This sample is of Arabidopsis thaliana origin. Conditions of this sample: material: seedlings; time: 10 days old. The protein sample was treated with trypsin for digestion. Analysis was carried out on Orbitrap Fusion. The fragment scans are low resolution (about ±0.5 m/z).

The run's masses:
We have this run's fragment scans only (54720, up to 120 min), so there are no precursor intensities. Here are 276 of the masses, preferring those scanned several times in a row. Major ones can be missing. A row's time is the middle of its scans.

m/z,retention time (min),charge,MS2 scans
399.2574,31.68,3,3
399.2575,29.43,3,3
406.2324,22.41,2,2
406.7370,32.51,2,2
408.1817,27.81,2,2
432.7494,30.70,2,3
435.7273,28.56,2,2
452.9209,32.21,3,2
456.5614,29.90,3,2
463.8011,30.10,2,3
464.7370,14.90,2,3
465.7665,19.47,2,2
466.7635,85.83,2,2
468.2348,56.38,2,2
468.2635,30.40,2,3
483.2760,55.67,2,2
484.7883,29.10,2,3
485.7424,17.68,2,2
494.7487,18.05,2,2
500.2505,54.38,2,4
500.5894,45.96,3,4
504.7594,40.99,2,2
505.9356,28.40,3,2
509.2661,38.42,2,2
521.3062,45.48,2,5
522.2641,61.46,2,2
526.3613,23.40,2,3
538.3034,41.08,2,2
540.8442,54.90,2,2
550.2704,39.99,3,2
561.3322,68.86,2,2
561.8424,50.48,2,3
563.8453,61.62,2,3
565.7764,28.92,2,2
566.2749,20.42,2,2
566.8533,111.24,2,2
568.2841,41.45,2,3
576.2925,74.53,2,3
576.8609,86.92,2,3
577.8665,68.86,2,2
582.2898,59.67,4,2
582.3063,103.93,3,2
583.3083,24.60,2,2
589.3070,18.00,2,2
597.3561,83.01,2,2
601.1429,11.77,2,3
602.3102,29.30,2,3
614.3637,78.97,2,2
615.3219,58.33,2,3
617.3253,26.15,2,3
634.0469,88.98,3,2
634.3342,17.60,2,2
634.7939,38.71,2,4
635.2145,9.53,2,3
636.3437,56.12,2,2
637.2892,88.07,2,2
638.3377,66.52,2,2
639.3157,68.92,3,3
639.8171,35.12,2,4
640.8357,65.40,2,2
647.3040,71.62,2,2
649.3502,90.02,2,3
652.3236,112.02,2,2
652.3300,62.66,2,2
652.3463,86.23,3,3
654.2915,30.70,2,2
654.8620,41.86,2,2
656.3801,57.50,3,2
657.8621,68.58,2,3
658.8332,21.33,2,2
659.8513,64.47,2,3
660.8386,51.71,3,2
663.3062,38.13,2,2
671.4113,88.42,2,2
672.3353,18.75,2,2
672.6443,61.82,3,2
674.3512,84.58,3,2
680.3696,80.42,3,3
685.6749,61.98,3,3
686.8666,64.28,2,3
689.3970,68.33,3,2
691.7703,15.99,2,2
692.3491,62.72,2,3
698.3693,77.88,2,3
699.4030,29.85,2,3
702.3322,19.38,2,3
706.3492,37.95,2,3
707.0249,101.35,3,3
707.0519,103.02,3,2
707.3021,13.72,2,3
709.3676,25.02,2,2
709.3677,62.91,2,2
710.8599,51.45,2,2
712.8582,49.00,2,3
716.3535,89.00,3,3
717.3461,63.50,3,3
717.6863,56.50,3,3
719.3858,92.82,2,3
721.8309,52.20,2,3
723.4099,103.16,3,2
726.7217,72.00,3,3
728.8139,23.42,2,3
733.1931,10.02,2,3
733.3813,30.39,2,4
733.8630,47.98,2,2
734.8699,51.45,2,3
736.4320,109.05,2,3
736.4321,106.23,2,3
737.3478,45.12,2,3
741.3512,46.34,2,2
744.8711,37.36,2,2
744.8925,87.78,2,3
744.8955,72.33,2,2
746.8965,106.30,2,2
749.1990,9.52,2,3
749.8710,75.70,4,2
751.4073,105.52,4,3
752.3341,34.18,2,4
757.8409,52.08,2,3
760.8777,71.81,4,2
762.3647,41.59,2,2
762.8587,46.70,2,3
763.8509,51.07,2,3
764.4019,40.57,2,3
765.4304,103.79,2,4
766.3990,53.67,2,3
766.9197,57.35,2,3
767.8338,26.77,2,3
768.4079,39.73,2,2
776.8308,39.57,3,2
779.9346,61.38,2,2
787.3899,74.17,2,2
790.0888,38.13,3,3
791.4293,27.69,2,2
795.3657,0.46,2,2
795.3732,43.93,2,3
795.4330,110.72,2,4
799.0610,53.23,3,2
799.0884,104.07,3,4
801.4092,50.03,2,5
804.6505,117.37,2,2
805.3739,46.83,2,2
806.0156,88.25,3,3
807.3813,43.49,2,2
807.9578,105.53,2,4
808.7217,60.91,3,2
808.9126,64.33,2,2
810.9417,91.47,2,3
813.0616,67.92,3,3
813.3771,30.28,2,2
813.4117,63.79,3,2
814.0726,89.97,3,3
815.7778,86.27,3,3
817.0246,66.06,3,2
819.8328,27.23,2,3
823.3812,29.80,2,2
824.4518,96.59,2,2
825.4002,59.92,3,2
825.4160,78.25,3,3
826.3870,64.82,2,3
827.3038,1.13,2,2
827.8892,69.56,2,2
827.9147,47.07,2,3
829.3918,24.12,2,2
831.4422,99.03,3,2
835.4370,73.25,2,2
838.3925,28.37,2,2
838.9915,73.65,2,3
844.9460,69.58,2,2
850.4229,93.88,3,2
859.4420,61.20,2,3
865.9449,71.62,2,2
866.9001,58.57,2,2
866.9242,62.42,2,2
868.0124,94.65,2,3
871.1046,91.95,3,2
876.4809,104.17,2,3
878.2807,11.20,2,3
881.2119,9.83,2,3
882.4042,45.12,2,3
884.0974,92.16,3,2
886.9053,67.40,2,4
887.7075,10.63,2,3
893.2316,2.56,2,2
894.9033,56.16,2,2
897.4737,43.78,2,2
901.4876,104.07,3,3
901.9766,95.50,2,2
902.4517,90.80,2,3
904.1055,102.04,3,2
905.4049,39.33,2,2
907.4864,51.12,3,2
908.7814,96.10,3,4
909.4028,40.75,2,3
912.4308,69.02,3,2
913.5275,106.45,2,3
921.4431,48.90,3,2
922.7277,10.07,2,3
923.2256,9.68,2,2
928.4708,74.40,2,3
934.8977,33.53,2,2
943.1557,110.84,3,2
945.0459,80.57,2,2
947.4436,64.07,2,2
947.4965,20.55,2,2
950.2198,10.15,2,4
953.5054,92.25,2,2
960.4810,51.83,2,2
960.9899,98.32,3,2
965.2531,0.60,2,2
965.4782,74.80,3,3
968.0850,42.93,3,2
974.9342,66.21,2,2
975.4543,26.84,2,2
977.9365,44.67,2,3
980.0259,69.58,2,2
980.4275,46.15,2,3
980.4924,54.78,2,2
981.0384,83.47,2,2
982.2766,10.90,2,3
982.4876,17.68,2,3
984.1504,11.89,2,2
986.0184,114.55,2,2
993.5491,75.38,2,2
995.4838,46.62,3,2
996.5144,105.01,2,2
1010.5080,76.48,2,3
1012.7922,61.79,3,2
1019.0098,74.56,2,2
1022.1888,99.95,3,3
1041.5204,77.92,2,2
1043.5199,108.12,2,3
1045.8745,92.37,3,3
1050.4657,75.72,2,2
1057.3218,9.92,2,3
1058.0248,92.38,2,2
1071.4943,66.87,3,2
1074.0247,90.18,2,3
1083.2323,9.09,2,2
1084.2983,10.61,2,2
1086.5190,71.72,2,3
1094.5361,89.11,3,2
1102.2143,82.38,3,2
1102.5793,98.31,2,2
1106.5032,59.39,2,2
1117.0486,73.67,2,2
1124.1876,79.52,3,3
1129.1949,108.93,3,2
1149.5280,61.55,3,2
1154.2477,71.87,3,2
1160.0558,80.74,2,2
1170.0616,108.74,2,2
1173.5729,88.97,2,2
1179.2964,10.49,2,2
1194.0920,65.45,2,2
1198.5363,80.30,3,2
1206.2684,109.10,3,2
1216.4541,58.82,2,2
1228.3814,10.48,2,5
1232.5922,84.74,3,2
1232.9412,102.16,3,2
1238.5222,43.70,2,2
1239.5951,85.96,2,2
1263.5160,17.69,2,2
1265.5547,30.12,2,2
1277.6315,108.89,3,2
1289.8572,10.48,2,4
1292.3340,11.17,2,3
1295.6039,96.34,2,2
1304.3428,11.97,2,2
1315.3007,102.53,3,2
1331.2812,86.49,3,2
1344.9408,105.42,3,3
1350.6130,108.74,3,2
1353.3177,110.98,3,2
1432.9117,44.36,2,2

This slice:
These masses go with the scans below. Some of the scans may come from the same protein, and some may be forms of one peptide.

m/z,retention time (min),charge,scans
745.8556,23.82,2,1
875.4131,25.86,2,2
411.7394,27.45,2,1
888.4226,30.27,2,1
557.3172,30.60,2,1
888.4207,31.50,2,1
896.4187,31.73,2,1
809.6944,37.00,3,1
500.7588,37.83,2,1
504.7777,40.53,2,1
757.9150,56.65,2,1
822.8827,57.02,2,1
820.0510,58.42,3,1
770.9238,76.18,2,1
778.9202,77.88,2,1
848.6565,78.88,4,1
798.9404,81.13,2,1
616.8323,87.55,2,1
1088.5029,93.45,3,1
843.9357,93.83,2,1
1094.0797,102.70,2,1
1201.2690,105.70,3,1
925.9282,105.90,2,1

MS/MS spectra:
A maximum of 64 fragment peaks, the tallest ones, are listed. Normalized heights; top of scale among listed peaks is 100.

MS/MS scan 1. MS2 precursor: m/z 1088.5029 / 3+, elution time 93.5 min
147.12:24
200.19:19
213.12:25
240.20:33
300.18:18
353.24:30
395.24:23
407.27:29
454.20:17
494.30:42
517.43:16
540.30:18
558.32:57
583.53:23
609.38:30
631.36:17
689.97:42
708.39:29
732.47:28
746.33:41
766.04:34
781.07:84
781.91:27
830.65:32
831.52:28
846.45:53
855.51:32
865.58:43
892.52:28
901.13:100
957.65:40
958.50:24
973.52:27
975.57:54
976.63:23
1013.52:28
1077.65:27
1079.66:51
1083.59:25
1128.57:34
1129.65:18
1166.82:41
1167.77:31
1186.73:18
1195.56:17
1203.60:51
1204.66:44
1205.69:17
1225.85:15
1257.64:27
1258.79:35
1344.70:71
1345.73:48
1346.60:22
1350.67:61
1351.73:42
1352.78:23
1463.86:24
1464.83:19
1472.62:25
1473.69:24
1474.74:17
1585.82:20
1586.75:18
Assignments:
147.12,y1
517.43,y4
631.36,y5
732.47,y6
846.45,y7
975.57,y8
1203.60,y10
1350.67,y11
1463.86,y12
558.32,b5
766.04,b13^2
865.58,b15^2
901.13,b16^2
957.65,b17^2
540.30,b5-H2O
1079.66,b19-H2O^2
1257.64,b22-H2O^2
976.63,y8+i
1204.66,y10+i
1351.73,y11+i
1464.83,y12+i
Peptide call: DKNAEPTEC[Carbamidomethyl]EEQVAQALFDLENTNQELK
Match confidence: 90%

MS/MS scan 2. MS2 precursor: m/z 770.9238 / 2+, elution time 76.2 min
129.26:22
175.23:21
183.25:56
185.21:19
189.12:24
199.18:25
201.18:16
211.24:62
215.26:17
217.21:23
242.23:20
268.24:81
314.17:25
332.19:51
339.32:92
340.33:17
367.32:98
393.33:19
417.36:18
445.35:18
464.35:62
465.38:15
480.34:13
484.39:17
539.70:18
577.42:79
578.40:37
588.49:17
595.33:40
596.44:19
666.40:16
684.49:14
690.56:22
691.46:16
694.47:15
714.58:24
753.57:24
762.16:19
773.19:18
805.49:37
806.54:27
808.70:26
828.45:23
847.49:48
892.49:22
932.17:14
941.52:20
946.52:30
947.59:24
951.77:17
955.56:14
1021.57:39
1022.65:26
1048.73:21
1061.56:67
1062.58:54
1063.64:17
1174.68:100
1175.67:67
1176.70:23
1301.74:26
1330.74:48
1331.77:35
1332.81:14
Assignments:
484.39,y4
684.49,y6
847.49,y7
946.52,y8
1061.56,y9
1174.68,y10
1330.74,y12
211.24,b2
268.24,b3
367.32,b4
480.34,b5
595.33,b6
694.47,b7
217.21,y2-NH3
577.42,b6-H2O
183.25,a2
339.32,a4
762.16,p-H2O^2
578.40,b6-H2O+i
596.44,b6+i
1062.58,y9+i
1175.67,y10+i
1331.77,y12+i
Peptide call: [Delta:H(2)C(2)]-LAGVLDVYEAHLSK
Match confidence: 75%

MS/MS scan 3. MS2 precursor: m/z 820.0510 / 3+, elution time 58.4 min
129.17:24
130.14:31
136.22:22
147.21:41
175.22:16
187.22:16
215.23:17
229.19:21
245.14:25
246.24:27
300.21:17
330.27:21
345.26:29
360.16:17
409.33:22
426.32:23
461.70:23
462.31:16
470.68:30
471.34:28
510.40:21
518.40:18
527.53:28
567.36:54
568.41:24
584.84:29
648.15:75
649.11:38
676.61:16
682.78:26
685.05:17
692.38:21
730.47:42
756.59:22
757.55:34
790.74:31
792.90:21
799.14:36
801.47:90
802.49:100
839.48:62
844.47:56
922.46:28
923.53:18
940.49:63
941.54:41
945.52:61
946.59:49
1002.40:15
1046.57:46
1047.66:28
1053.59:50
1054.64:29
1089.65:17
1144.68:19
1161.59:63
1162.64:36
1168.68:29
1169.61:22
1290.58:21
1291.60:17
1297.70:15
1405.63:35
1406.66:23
Assignments:
147.21,y1
246.24,y2
409.33,y3
510.40,y4
567.36,y5
730.47,y6
844.47,y7
945.52,y8
1046.57,y9
1161.59,y10
1290.58,y11
1405.63,y12
345.26,b3
692.38,b6
839.48,b7
940.49,b8
470.68,b8^2
1053.59,b9
527.53,b9^2
1168.68,b10
584.84,b10^2
1297.70,b11
757.55,b13^2
129.17,y1-H2O
130.14,y1-NH3
229.19,y2-NH3
922.46,b8-H2O
799.14,b14-H2O^2
136.22,immonium Y
568.41,y5+i
923.53,b8-H2O+i
941.54,b8+i
1047.66,y9+i
1054.64,b9+i
1162.64,y10+i
1169.61,b10+i
1291.60,y11+i
1406.66,y12+i
Peptide call: STRPYSFTLDEDTTNYGTYVK
Match confidence: 99%

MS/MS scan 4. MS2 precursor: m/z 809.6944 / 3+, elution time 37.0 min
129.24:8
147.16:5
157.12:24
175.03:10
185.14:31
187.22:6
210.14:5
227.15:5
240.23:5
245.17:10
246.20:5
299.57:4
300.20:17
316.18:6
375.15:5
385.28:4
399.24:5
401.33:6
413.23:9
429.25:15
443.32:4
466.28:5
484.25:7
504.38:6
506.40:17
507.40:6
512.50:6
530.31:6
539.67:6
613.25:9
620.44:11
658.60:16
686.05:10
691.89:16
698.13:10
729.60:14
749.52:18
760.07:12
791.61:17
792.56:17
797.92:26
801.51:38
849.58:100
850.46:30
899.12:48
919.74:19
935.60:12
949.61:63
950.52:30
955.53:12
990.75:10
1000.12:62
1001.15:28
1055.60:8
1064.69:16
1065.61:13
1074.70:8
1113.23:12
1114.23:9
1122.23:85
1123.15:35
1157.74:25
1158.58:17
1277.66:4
Assignments:
175.03,y1
506.40,y4
620.44,y5
691.89,y11^2
749.52,y12^2
849.58,y14^2
899.12,y15^2
949.61,y16^2
1000.12,y17^2
1064.69,y18^2
1122.23,y19^2
1157.74,y20^2
185.14,b2
300.20,b3
429.25,b4
530.31,b5
316.18,b6^2
801.51,b8
1055.60,y18-H2O^2
1113.23,y19-H2O^2
613.25,b6-H2O
157.12,y1-H2O or a2
507.40,y4+i
Peptide call: LADETTVAEDC[Carbamidomethyl]SEEEKNPSFR
Match confidence: 99%

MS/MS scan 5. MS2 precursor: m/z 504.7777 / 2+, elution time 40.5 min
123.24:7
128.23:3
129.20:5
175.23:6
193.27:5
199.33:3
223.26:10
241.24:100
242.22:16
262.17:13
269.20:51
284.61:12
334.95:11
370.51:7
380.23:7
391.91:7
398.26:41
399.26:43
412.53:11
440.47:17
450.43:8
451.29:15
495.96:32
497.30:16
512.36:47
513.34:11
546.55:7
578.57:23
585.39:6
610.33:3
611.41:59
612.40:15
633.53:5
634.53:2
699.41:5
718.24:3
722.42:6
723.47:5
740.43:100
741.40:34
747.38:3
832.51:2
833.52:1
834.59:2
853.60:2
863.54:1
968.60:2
Assignments:
175.23,y1
262.17,y2
399.26,y3
512.36,y4
611.41,y5
740.43,y6
269.20,b2
398.26,b3
497.30,b4
610.33,b5
747.38,b6
722.42,y6-H2O
380.23,b3-H2O
128.23,a1
241.24,a2
495.96,p-H2O^2
513.34,y4+i
612.40,y5+i
741.40,y6+i
Peptide call: [Delta:H(2)C(2)]-ELEVIHSR
Match confidence: 75%

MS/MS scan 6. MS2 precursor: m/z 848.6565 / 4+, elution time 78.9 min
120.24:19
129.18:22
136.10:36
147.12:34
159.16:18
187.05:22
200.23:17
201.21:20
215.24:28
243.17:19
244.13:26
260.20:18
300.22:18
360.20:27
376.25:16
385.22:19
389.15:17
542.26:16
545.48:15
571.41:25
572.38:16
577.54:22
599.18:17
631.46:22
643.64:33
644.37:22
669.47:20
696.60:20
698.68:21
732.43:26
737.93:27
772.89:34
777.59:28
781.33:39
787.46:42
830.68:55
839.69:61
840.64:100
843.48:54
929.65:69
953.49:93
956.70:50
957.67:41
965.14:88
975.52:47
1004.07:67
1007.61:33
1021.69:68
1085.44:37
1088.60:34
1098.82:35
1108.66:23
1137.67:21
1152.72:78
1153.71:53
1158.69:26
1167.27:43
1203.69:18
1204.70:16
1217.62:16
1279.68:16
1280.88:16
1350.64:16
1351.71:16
Relative to scan 1, this peptide measures about 128.11 Da heavier. Shared peaks include that scan's y1, y5, y6, y8, y10 and y11. Moved by the same mass, divided by the ion's charge: that scan's b15^2 to 929.65 (b16^2 here), b16^2 to 965.14 (b17^2 here), b17^2 to 1021.69 (b18^2 here).
Assignments:
147.12,y1
260.20,y2
389.15,y3
631.46,y5
732.43,y6
975.52,y8
1088.60,y9
1203.69,y10
1350.64,y11
244.13,b2
577.54,b15^3
929.65,b16^2
965.14,b17^2
1021.69,b18^2
1152.72,b20^2
129.18,y1-H2O
243.17,y2-NH3
669.47,b6-NH3
120.24,immonium F
1204.70,y10+i
1351.71,y11+i
Peptide call: KDKNAEPTEC[Carbamidomethyl]EEQVAQALFDLENTNQELK
Match confidence: 99%

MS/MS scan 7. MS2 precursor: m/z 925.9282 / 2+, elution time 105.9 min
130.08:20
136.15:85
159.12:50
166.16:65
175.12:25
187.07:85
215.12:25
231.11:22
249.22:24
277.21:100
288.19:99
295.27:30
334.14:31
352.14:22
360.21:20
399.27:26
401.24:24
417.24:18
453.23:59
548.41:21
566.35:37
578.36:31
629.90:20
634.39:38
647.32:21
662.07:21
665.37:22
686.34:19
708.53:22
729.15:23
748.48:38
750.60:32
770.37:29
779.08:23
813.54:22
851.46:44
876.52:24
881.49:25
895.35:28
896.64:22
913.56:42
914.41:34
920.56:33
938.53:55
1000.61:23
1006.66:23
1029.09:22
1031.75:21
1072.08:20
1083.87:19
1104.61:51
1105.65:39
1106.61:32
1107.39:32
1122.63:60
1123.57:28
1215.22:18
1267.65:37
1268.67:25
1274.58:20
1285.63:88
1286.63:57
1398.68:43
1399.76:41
Assignments:
166.16,y1
295.27,y2
352.14,y3
453.23,y4
566.35,y5
913.56,y8
1000.61,y9
277.21,b2
334.14,b3
578.36,b5
665.37,b6
851.46,b8
938.53,b9
1122.63,b11
1285.63,b12
1398.68,b13
548.41,y5-H2O
647.32,b6-H2O
1104.61,b11-H2O
1267.65,b12-H2O
249.22,a2
1105.65,b11-H2O+i
1123.57,b11+i
1268.67,b12-H2O+i
1286.63,b12+i
1399.76,b13+i
Peptide call: YLGPFSGESPSYLTGEF
Match confidence: 99%

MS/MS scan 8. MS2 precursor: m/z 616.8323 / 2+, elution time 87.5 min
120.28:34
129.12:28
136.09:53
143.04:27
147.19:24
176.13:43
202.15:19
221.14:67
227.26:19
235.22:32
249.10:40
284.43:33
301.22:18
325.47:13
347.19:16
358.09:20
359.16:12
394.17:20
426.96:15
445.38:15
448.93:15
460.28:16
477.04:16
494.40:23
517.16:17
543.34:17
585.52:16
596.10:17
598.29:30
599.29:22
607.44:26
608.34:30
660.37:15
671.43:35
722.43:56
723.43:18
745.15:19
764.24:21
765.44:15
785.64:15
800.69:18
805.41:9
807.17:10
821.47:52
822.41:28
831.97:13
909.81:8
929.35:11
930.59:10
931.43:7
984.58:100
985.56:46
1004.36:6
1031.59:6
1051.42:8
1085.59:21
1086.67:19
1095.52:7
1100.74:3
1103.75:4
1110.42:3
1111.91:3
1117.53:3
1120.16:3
Assignments:
147.19,y1
347.19,y3
494.40,y4
607.44,y5
722.43,y6
821.47,y7
984.58,y8
1085.59,y9
543.34,y9^2
249.10,b2
129.12,y1-H2O
394.17,b3-H2O
221.14,a2
598.29,a5
136.09,immonium Y
723.43,y6+i
822.41,y7+i
985.56,y8+i
Peptide call: FTYVDIFSIK
Match confidence: 99%

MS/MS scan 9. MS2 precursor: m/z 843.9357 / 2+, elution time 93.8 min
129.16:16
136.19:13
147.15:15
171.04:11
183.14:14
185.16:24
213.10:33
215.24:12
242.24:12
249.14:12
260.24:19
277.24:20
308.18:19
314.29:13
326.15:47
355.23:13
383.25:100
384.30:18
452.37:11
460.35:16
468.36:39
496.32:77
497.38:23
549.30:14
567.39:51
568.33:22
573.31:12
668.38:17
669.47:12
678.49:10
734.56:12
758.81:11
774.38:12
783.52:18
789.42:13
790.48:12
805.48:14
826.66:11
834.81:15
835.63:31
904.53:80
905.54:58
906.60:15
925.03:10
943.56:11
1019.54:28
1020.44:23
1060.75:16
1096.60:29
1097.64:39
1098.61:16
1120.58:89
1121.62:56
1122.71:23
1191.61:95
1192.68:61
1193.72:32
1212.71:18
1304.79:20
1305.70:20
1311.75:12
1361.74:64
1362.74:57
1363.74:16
Assignments:
147.15,y1
260.24,y2
460.35,y4
678.49,y6
904.53,y8
1019.54,y9
1120.58,y10
1191.61,y11
1304.79,y12
1361.74,y13
213.10,b2
326.15,b3
383.25,b4
496.32,b5
567.39,b6
668.38,b7
783.52,b8
129.16,y1-H2O
242.24,y2-H2O
789.42,y7-H2O
308.18,b3-H2O
549.30,b6-H2O
185.16,a2
355.23,a4
468.36,a5
834.81,p-H2O^2
384.30,b4+i
497.38,b5+i
568.33,b6+i
905.54,y8+i
1121.62,y10+i
1192.68,y11+i
1362.74,y13+i
Peptide call: DPLGLATDPEAFAELK
Match confidence: 99%

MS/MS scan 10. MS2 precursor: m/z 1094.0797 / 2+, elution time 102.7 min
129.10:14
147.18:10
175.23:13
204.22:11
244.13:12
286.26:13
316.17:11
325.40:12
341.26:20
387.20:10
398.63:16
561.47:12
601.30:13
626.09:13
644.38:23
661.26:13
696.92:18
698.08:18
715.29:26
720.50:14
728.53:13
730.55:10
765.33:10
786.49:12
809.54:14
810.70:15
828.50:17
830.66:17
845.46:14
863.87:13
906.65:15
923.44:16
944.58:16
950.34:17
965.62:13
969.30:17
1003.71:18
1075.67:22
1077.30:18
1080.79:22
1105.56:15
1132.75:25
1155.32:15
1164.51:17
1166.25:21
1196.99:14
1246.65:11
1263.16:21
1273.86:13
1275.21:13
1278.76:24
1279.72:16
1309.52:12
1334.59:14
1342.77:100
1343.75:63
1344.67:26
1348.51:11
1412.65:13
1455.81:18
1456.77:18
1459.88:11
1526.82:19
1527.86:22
Assignments:
147.18,y1
244.13,y2
341.26,y3
1342.77,y12
1455.81,y13
728.53,y13^2
1526.82,y14
661.26,b6
845.46,b8
129.10,y1-H2O
644.38,b6-NH3
715.29,b7-NH3
828.50,b8-NH3
1343.75,y12+i
1456.77,y13+i
1527.86,y14+i
Peptide call: NTFANLALPLFSM[Oxidation]AEPLPPK
Match confidence: 90%

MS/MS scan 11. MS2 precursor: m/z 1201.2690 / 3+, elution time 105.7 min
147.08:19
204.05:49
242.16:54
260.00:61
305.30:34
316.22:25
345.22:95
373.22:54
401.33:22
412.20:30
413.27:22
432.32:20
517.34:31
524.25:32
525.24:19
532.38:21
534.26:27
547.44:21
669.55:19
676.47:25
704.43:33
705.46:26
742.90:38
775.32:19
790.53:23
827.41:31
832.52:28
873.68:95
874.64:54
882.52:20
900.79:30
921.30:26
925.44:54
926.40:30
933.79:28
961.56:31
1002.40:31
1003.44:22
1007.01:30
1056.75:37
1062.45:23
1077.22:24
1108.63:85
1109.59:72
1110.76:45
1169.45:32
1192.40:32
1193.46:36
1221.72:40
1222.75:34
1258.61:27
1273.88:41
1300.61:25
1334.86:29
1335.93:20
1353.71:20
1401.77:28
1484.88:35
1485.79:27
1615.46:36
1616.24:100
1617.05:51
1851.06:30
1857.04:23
Assignments:
147.08,y1
204.05,y2
305.30,y3
532.38,y5
704.43,y7
832.52,y8
961.56,y9
1108.63,y10
1221.72,y11
1334.86,y12
873.68,y17^2
1002.40,y19^2
1273.88,y24^2
1615.46,y30^2
373.22,b4
1056.75,b10
1857.04,b17
1077.22,b21^2
242.16,b3-H2O
882.52,b9-H2O
401.33,y4-NH3 or b8^2
1222.75,y11+i
1335.93,y12+i
Peptide call: DSGIPFAIVRPC[Carbamidomethyl]ALTEEPAGADLIFEQGDNITGK
Match confidence: 99%

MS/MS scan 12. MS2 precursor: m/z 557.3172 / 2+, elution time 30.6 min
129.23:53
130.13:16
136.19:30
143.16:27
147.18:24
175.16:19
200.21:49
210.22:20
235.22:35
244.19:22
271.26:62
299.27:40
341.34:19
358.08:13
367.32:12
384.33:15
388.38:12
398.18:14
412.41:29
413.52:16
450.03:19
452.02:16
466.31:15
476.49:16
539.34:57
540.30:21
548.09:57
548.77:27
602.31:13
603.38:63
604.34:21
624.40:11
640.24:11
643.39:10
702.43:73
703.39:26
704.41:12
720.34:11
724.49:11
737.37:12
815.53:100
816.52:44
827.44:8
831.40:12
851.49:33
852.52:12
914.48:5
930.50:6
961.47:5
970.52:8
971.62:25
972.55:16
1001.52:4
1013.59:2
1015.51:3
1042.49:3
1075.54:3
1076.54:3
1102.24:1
Assignments:
147.18,y1
603.38,y6
702.43,y7
815.53,y8
914.48,y9
971.62,y10
143.16,b2
200.21,b3
299.27,b4
412.41,b5
129.23,y1-H2O
851.49,b10-NH3
271.26,a4
384.33,a5
548.09,p-H2O^2
604.34,y6+i
703.39,y7+i
816.52,y8+i
852.52,b10-NH3+i
972.55,y10+i
Peptide call: AAGVLVGDNAVK
Match confidence: 99%

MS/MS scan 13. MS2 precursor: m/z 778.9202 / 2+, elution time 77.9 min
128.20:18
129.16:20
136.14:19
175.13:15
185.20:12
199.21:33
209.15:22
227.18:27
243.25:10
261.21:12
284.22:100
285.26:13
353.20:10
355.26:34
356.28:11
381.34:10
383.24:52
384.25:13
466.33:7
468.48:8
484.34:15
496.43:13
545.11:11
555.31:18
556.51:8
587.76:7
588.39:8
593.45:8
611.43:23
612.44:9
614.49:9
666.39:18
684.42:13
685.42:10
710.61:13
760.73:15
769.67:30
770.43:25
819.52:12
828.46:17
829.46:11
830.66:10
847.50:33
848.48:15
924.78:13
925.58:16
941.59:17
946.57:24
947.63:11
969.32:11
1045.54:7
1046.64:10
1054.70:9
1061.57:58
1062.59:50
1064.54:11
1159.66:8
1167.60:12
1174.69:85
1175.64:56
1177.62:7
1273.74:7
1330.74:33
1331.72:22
Assignments:
484.34,y4
555.31,y5
684.42,y6
847.50,y7
946.57,y8
1061.57,y9
1174.69,y10
587.76,y10^2
1273.74,y11
1330.74,y12
227.18,b2
284.22,b3
383.24,b4
496.43,b5
611.43,b6
710.61,b7
129.16,y1-H2O
466.33,y4-H2O
209.15,b2-H2O
593.45,b6-H2O
128.20,a1
199.21,a2
355.26,a4
468.48,a5
1045.54,a10
136.14,immonium Y
384.25,b4+i
612.44,b6+i
848.48,y7+i
947.63,y8+i
1175.64,y10+i
1331.72,y12+i
Peptide call: [Acetyl]-LAGVLDVYEAHLSK
Match confidence: 85%

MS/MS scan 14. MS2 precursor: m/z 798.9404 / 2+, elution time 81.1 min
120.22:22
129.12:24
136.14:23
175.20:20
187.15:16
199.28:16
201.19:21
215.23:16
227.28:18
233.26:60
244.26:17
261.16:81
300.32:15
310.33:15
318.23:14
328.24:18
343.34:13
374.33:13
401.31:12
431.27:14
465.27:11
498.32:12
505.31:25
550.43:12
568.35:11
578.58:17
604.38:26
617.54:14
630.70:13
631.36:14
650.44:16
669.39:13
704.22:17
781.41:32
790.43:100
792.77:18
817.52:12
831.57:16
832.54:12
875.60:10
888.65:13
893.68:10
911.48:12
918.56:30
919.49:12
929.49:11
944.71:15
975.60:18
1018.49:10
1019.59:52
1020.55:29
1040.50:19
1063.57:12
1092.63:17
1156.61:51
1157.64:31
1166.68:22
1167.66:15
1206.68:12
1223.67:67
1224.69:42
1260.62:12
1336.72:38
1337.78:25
Assignments:
175.20,y1
505.31,y5
604.38,y6
831.57,y8
918.56,y9
1019.59,y10
1166.68,y11
1223.67,y12
1336.72,y13
261.16,b2
374.33,b3
431.27,b4
1092.63,b10
401.31,y4-NH3
1206.68,y12-NH3
975.60,b9-H2O
233.26,a2
550.43,a5
790.43,p-H2O^2
120.22,immonium F
919.49,y9+i
1020.55,y10+i
1167.66,y11+i
1224.69,y12+i
1337.78,y13+i
Peptide call: IFLGFTSNLVSSGVR
Match confidence: 99%

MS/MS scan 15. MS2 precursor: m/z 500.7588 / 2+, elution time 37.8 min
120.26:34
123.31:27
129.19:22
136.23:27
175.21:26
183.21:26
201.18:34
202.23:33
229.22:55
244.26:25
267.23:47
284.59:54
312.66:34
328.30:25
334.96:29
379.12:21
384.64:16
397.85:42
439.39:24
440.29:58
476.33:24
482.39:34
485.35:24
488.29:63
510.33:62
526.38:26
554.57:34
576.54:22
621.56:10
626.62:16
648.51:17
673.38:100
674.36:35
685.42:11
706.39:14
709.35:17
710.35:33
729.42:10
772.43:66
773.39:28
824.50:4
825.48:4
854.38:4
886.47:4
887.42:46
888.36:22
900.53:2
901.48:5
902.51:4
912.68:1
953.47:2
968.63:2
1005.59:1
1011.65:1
Assignments:
175.21,y1
439.39,y3
510.33,y4
673.38,y5
772.43,y6
887.42,y7
229.22,b2
328.30,b3
201.18,a2
136.23,immonium Y
674.36,y5+i
773.39,y6+i
888.36,y7+i
Peptide call: LDVYATYR
Match confidence: 99%

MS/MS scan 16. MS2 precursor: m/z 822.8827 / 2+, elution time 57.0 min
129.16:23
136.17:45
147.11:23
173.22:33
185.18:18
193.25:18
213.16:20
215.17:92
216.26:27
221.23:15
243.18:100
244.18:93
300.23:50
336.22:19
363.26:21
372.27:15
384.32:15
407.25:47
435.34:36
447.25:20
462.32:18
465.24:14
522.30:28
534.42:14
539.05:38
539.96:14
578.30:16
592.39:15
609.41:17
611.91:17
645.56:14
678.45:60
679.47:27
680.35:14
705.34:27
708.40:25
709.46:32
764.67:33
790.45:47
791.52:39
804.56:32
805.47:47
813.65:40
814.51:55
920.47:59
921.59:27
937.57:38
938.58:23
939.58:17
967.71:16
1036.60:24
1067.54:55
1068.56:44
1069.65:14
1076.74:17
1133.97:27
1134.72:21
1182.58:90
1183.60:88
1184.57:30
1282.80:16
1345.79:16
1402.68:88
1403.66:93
Assignments:
147.11,y1
407.25,y3
522.30,y4
678.45,y6
920.47,y8
1067.54,y9
534.42,y9^2
1182.58,y10
1402.68,y12
243.18,b2
300.23,b3
578.30,b5
129.16,y1-H2O
215.17,a2
813.65,p-H2O^2
136.17,immonium Y
679.47,y6+i
921.59,y8+i
1068.56,y9+i
1403.66,y12+i
Peptide call: IEGYDFNQGVDYPK
Match confidence: 99%

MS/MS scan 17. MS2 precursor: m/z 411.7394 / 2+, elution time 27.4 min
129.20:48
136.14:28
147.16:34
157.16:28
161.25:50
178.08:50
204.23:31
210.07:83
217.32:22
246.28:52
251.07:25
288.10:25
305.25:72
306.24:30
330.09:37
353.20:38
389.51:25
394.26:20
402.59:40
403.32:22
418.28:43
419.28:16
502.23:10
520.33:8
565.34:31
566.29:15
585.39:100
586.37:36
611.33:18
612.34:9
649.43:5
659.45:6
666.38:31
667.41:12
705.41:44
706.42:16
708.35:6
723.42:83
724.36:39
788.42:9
Assignments:
147.16,y1
204.23,y2
305.25,y3
418.28,y4
565.34,y5
666.38,y6
723.42,y7
157.16,b2
288.10,y3-NH3
649.43,y6-NH3
659.45,b7-NH3
129.20,a2 or y1-H2O
402.59,p-H2O^2
419.28,y4+i
566.29,y5+i
667.41,y6+i
724.36,y7+i
Peptide call: VGTFITGK
Match confidence: 99%

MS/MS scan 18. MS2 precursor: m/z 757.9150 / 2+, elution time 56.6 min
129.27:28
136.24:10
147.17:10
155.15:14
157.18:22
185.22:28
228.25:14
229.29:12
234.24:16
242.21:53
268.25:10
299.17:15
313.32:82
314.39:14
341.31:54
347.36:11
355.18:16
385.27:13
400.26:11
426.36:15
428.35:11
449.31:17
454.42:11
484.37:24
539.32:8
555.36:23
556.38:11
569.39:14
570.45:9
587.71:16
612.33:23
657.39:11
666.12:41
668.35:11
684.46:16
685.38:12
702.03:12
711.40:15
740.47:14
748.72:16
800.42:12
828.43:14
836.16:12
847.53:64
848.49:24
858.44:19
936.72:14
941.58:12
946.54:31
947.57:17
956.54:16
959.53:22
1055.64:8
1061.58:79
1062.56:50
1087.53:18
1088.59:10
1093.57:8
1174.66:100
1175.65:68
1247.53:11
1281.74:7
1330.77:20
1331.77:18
Against scan 13, the neutral mass is about 42.01 Da lighter. Shared peaks include that scan's y4, y5, y6, y7, y8, y9, y10 and y12. Moved by the same mass: that scan's b2 to 185.22, b3 to 242.21, b4 to 341.31, b5 to 454.42, b6 to 569.39.
Assignments:
147.17,y1
234.24,y2
347.36,y3
484.37,y4
555.36,y5
684.46,y6
847.53,y7
946.54,y8
1061.58,y9
1174.66,y10
1330.77,y12
666.12,y12^2
185.22,b2
242.21,b3
341.31,b4
454.42,b5
569.39,b6
668.35,b7
1281.74,b12
157.18,a2
313.32,a4
426.36,a5
136.24,immonium Y
556.38,y5+i
848.49,y7+i
947.57,y8+i
1062.56,y9+i
1175.65,y10+i
1331.77,y12+i
Peptide call: LAGVLDVYEAHLSK
Match confidence: 99%

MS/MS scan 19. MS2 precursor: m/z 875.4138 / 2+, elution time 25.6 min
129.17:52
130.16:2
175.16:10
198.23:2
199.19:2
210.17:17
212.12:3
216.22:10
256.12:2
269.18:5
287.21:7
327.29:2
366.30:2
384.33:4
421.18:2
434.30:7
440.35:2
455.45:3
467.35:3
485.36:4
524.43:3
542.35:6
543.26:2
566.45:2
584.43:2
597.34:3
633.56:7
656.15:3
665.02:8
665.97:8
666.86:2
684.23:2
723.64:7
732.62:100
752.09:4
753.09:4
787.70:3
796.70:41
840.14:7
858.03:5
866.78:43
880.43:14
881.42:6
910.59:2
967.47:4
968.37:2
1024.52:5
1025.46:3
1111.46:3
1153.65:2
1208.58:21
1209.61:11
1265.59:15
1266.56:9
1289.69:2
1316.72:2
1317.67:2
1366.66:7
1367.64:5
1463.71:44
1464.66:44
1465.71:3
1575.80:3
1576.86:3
Assignments:
175.16,y1
434.30,y4
597.34,y5
880.43,y7
1024.52,y9
1111.46,y10
1208.58,y11
1265.59,y12
633.56,y12^2
1366.66,y13
1463.71,y14
732.62,y14^2
796.70,y15^2
840.14,y16^2
287.21,b3
384.33,b4
485.36,b5
542.35,b6
1153.65,b12
1316.72,b13
1575.80,b16
269.18,b3-H2O
366.30,b4-H2O
467.35,b5-H2O
524.43,b6-H2O
866.78,p-H2O^2
543.26,b6+i
881.42,y7+i
1025.46,y9+i
1209.61,y11+i
1266.56,y12+i
1317.67,b13+i
1367.64,y13+i
1464.66,y14+i
1576.86,b16+i
Peptide call: ASKPTGPSGSPWYGSDR
Match confidence: 99%

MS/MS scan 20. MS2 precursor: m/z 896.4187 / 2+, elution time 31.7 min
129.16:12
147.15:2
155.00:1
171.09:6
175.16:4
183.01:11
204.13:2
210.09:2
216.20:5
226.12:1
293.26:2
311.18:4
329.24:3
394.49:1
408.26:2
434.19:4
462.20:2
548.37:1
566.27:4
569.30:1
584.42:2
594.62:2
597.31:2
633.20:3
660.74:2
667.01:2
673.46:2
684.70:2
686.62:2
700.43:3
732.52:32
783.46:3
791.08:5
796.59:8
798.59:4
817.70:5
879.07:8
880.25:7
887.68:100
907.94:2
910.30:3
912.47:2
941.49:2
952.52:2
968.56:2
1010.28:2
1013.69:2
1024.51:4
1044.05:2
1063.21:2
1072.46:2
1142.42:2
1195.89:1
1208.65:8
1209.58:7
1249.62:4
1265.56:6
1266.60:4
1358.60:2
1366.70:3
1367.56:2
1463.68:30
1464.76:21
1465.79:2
Relative to scan 19, the neutral mass is about 42.01 Da heavier. Shared peaks include scan 19's y9, y11, y12, y12^2, y13, y14, y14^2 and y15^2. Moved by the same mass: that scan's b3 to 329.24, b6 to 584.42.
Assignments:
175.16,y1
434.19,y4
597.31,y5
783.46,y6
1024.51,y9
1208.65,y11
1265.56,y12
633.20,y12^2
1366.70,y13
1463.68,y14
732.52,y14^2
796.59,y15^2
329.24,b3
584.42,b6
912.47,b10
183.01,b2-H2O
311.18,b3-H2O
408.26,b4-H2O
566.27,b6-H2O
887.68,p-H2O^2
1209.58,y11+i
1266.60,y12+i
1367.56,y13+i
1464.76,y14+i
Peptide call: [Acetyl]-ASKPTGPSGSPWYGSDR
Match confidence: 80%

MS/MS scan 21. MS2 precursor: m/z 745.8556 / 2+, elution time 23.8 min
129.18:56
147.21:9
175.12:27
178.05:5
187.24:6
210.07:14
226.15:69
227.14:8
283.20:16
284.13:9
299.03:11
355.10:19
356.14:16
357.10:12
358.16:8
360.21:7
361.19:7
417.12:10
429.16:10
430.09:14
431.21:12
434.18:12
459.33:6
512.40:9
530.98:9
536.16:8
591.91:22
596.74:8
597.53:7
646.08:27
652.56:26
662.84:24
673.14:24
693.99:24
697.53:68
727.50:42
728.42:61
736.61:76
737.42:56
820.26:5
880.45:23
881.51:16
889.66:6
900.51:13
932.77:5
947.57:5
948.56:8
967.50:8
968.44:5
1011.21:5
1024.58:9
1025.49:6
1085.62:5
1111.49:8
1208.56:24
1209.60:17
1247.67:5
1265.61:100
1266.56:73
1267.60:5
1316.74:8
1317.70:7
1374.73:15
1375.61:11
Assignments:
175.12,y1
434.18,y4
880.45,y7
967.50,y8
1024.58,y9
1111.49,y10
1208.56,y11
1265.61,y12
697.53,y13^2
226.15,b2
283.20,b3
1316.74,b13
360.21,y3-NH3
417.12,y4-NH3
1247.67,y12-H2O
736.61,p-H2O^2
881.51,y7+i
968.44,y8+i
1025.49,y9+i
1209.60,y11+i
1266.56,y12+i
1317.70,b13+i
Peptide call: PKGPSGSPWYGSDR
Match confidence: 99%

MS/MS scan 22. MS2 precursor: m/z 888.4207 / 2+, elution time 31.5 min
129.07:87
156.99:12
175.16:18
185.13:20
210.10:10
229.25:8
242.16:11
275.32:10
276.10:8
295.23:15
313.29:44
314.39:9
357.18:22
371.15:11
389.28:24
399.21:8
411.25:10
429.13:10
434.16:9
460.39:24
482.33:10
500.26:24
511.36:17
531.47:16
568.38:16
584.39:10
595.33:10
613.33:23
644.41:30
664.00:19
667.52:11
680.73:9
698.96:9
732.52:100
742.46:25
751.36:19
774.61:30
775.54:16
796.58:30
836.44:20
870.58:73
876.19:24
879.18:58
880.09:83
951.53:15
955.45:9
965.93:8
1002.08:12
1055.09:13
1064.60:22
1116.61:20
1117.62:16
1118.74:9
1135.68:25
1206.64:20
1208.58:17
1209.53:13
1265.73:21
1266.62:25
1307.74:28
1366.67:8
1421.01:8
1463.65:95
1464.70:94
Against scan 19, the neutral mass is about 26.01 Da heavier. The peaks in common include scan 19's y1, y4, y11, y12, y13, y14, y14^2 and y15^2. Shifted by that mass: that scan's b3 to 313.29, b5 to 511.36, b6 to 568.38.
Assignments:
175.16,y1
434.16,y4
1208.58,y11
1265.73,y12
1366.67,y13
1463.65,y14
732.52,y14^2
796.58,y15^2
185.13,b2
313.29,b3
511.36,b5
568.38,b6
295.23,b3-H2O
879.18,p-H2O^2
1209.53,y11+i
1464.70,y14+i
Peptide call: [Delta:H(2)C(2)]-ASKPTGPSGSPWYGSDR
Match confidence: 80%

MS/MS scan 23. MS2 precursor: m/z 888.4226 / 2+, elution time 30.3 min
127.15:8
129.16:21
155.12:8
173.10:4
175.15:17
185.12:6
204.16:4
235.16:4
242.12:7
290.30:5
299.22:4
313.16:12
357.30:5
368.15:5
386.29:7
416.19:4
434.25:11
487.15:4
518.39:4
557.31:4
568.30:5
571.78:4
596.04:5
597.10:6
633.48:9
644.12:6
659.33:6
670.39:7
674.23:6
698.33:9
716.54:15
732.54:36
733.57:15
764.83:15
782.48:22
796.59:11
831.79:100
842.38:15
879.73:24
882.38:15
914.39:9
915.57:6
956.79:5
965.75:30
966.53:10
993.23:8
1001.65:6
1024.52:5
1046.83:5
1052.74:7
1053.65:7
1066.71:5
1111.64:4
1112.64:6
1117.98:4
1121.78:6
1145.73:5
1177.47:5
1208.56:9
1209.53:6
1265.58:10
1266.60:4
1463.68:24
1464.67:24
Compared with scan 19, the neutral mass is about 26.02 Da heavier. Shared peaks include scan 19's y9, y10, y11, y12, y12^2, y14, y14^2 and y15^2. Moved by the same mass: that scan's b3 to 313.16, b6 to 568.30.
Assignments:
175.15,y1
290.30,y2
434.25,y4
1024.52,y9
1111.64,y10
1208.56,y11
1265.58,y12
633.48,y12^2
1463.68,y14
732.54,y14^2
796.59,y15^2
185.12,b2
313.16,b3
568.30,b6
416.19,y4-H2O
879.73,p-H2O^2
1209.53,y11+i
1266.60,y12+i
1464.67,y14+i
Peptide call: [Delta:H(2)C(2)]-ASKPTGPSGSPWYGSDR
Match confidence: 75%

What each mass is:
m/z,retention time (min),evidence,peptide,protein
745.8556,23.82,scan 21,PKGPSGSPWYGSDR,LHCB1.1 (or a close relative)
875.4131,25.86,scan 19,ASKPTGPSGSPWYGSDR,a variant or close relative of LHCB1.1
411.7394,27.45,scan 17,VGTFITGK,NHL1
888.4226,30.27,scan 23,[Delta:H(2)C(2)]-ASKPTGPSGSPWYGSDR (uncertain),"a variant or close relative of LHCB1.1, if the peptide is right"
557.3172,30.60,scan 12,AAGVLVGDNAVK,a variant or close relative of NHL1
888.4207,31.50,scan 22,[Delta:H(2)C(2)]-ASKPTGPSGSPWYGSDR (uncertain),"a variant or close relative of LHCB1.1, if the peptide is right"
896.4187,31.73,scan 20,[Acetyl]-ASKPTGPSGSPWYGSDR (uncertain),"a variant or close relative of LHCB1.1, if the peptide is right"
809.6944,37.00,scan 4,LADETTVAEDC[Carbamidomethyl]SEEEKNPSFR,DHS
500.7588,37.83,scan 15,LDVYATYR,NHL1
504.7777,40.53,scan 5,[Delta:H(2)C(2)]-ELEVIHSR (uncertain),"LHCB1.1 (or a close relative), if the peptide is right"
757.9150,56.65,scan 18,LAGVLDVYEAHLSK,GSTF9
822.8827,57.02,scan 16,IEGYDFNQGVDYPK,DHS
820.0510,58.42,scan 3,STRPYSFTLDEDTTNYGTYVK,UBA1
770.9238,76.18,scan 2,[Delta:H(2)C(2)]-LAGVLDVYEAHLSK (uncertain),"GSTF9, if the peptide is right"
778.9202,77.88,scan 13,[Acetyl]-LAGVLDVYEAHLSK,GSTF9
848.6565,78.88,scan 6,KDKNAEPTEC[Carbamidomethyl]EEQVAQALFDLENTNQELK,RPS7C
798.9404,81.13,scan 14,IFLGFTSNLVSSGVR,DHS
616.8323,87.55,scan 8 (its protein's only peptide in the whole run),FTYVDIFSIK,At3g05180 (rests on one peptide)
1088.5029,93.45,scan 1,DKNAEPTEC[Carbamidomethyl]EEQVAQALFDLENTNQELK,RPS7C
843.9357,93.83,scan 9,DPLGLATDPEAFAELK,LHCB1.1 (or a close relative)
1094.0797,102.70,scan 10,NTFANLALPLFSM[Oxidation]AEPLPPK,UBA1
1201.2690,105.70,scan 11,DSGIPFAIVRPC[Carbamidomethyl]ALTEEPAGADLIFEQGDNITGK,NAD(P)-binding Rossmann-fold superfamily protein (F4JRN8)
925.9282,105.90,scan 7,YLGPFSGESPSYLTGEF,LHCB1.1 (or a close relative)

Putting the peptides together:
- Scans 1 and 6: 2 peptides of Small ribosomal subunit protein eS7x (RPS7C, Q8LD03). These scans cover residues 10-38 of its 190 residues.
- Scans 3 and 10: 2 peptides of Ubiquitin-activating enzyme E1 1 (UBA1, P93028). These scans cover residues 294-314 and 955-974 of its 1080 residues.
- Scans 4, 14 and 16: 3 peptides of Deoxyhypusine synthase (DHS, Q9FI94). These scans cover residues 28-41, 71-91 and 98-112 of its 368 residues.
- Scans 7, 9, 19 and 21: 4 peptides of Chlorophyll a-b binding protein 2, chloroplastic (LHCB1.1, P0CJ48) or of its close relatives. Scans 5, 20, 22 and 23 may belong here too.
- Scans 12, 15 and 17: 3 peptides of NDR1/HIN1-like protein 1 (NHL1, Q9SRN0) or of its close relatives.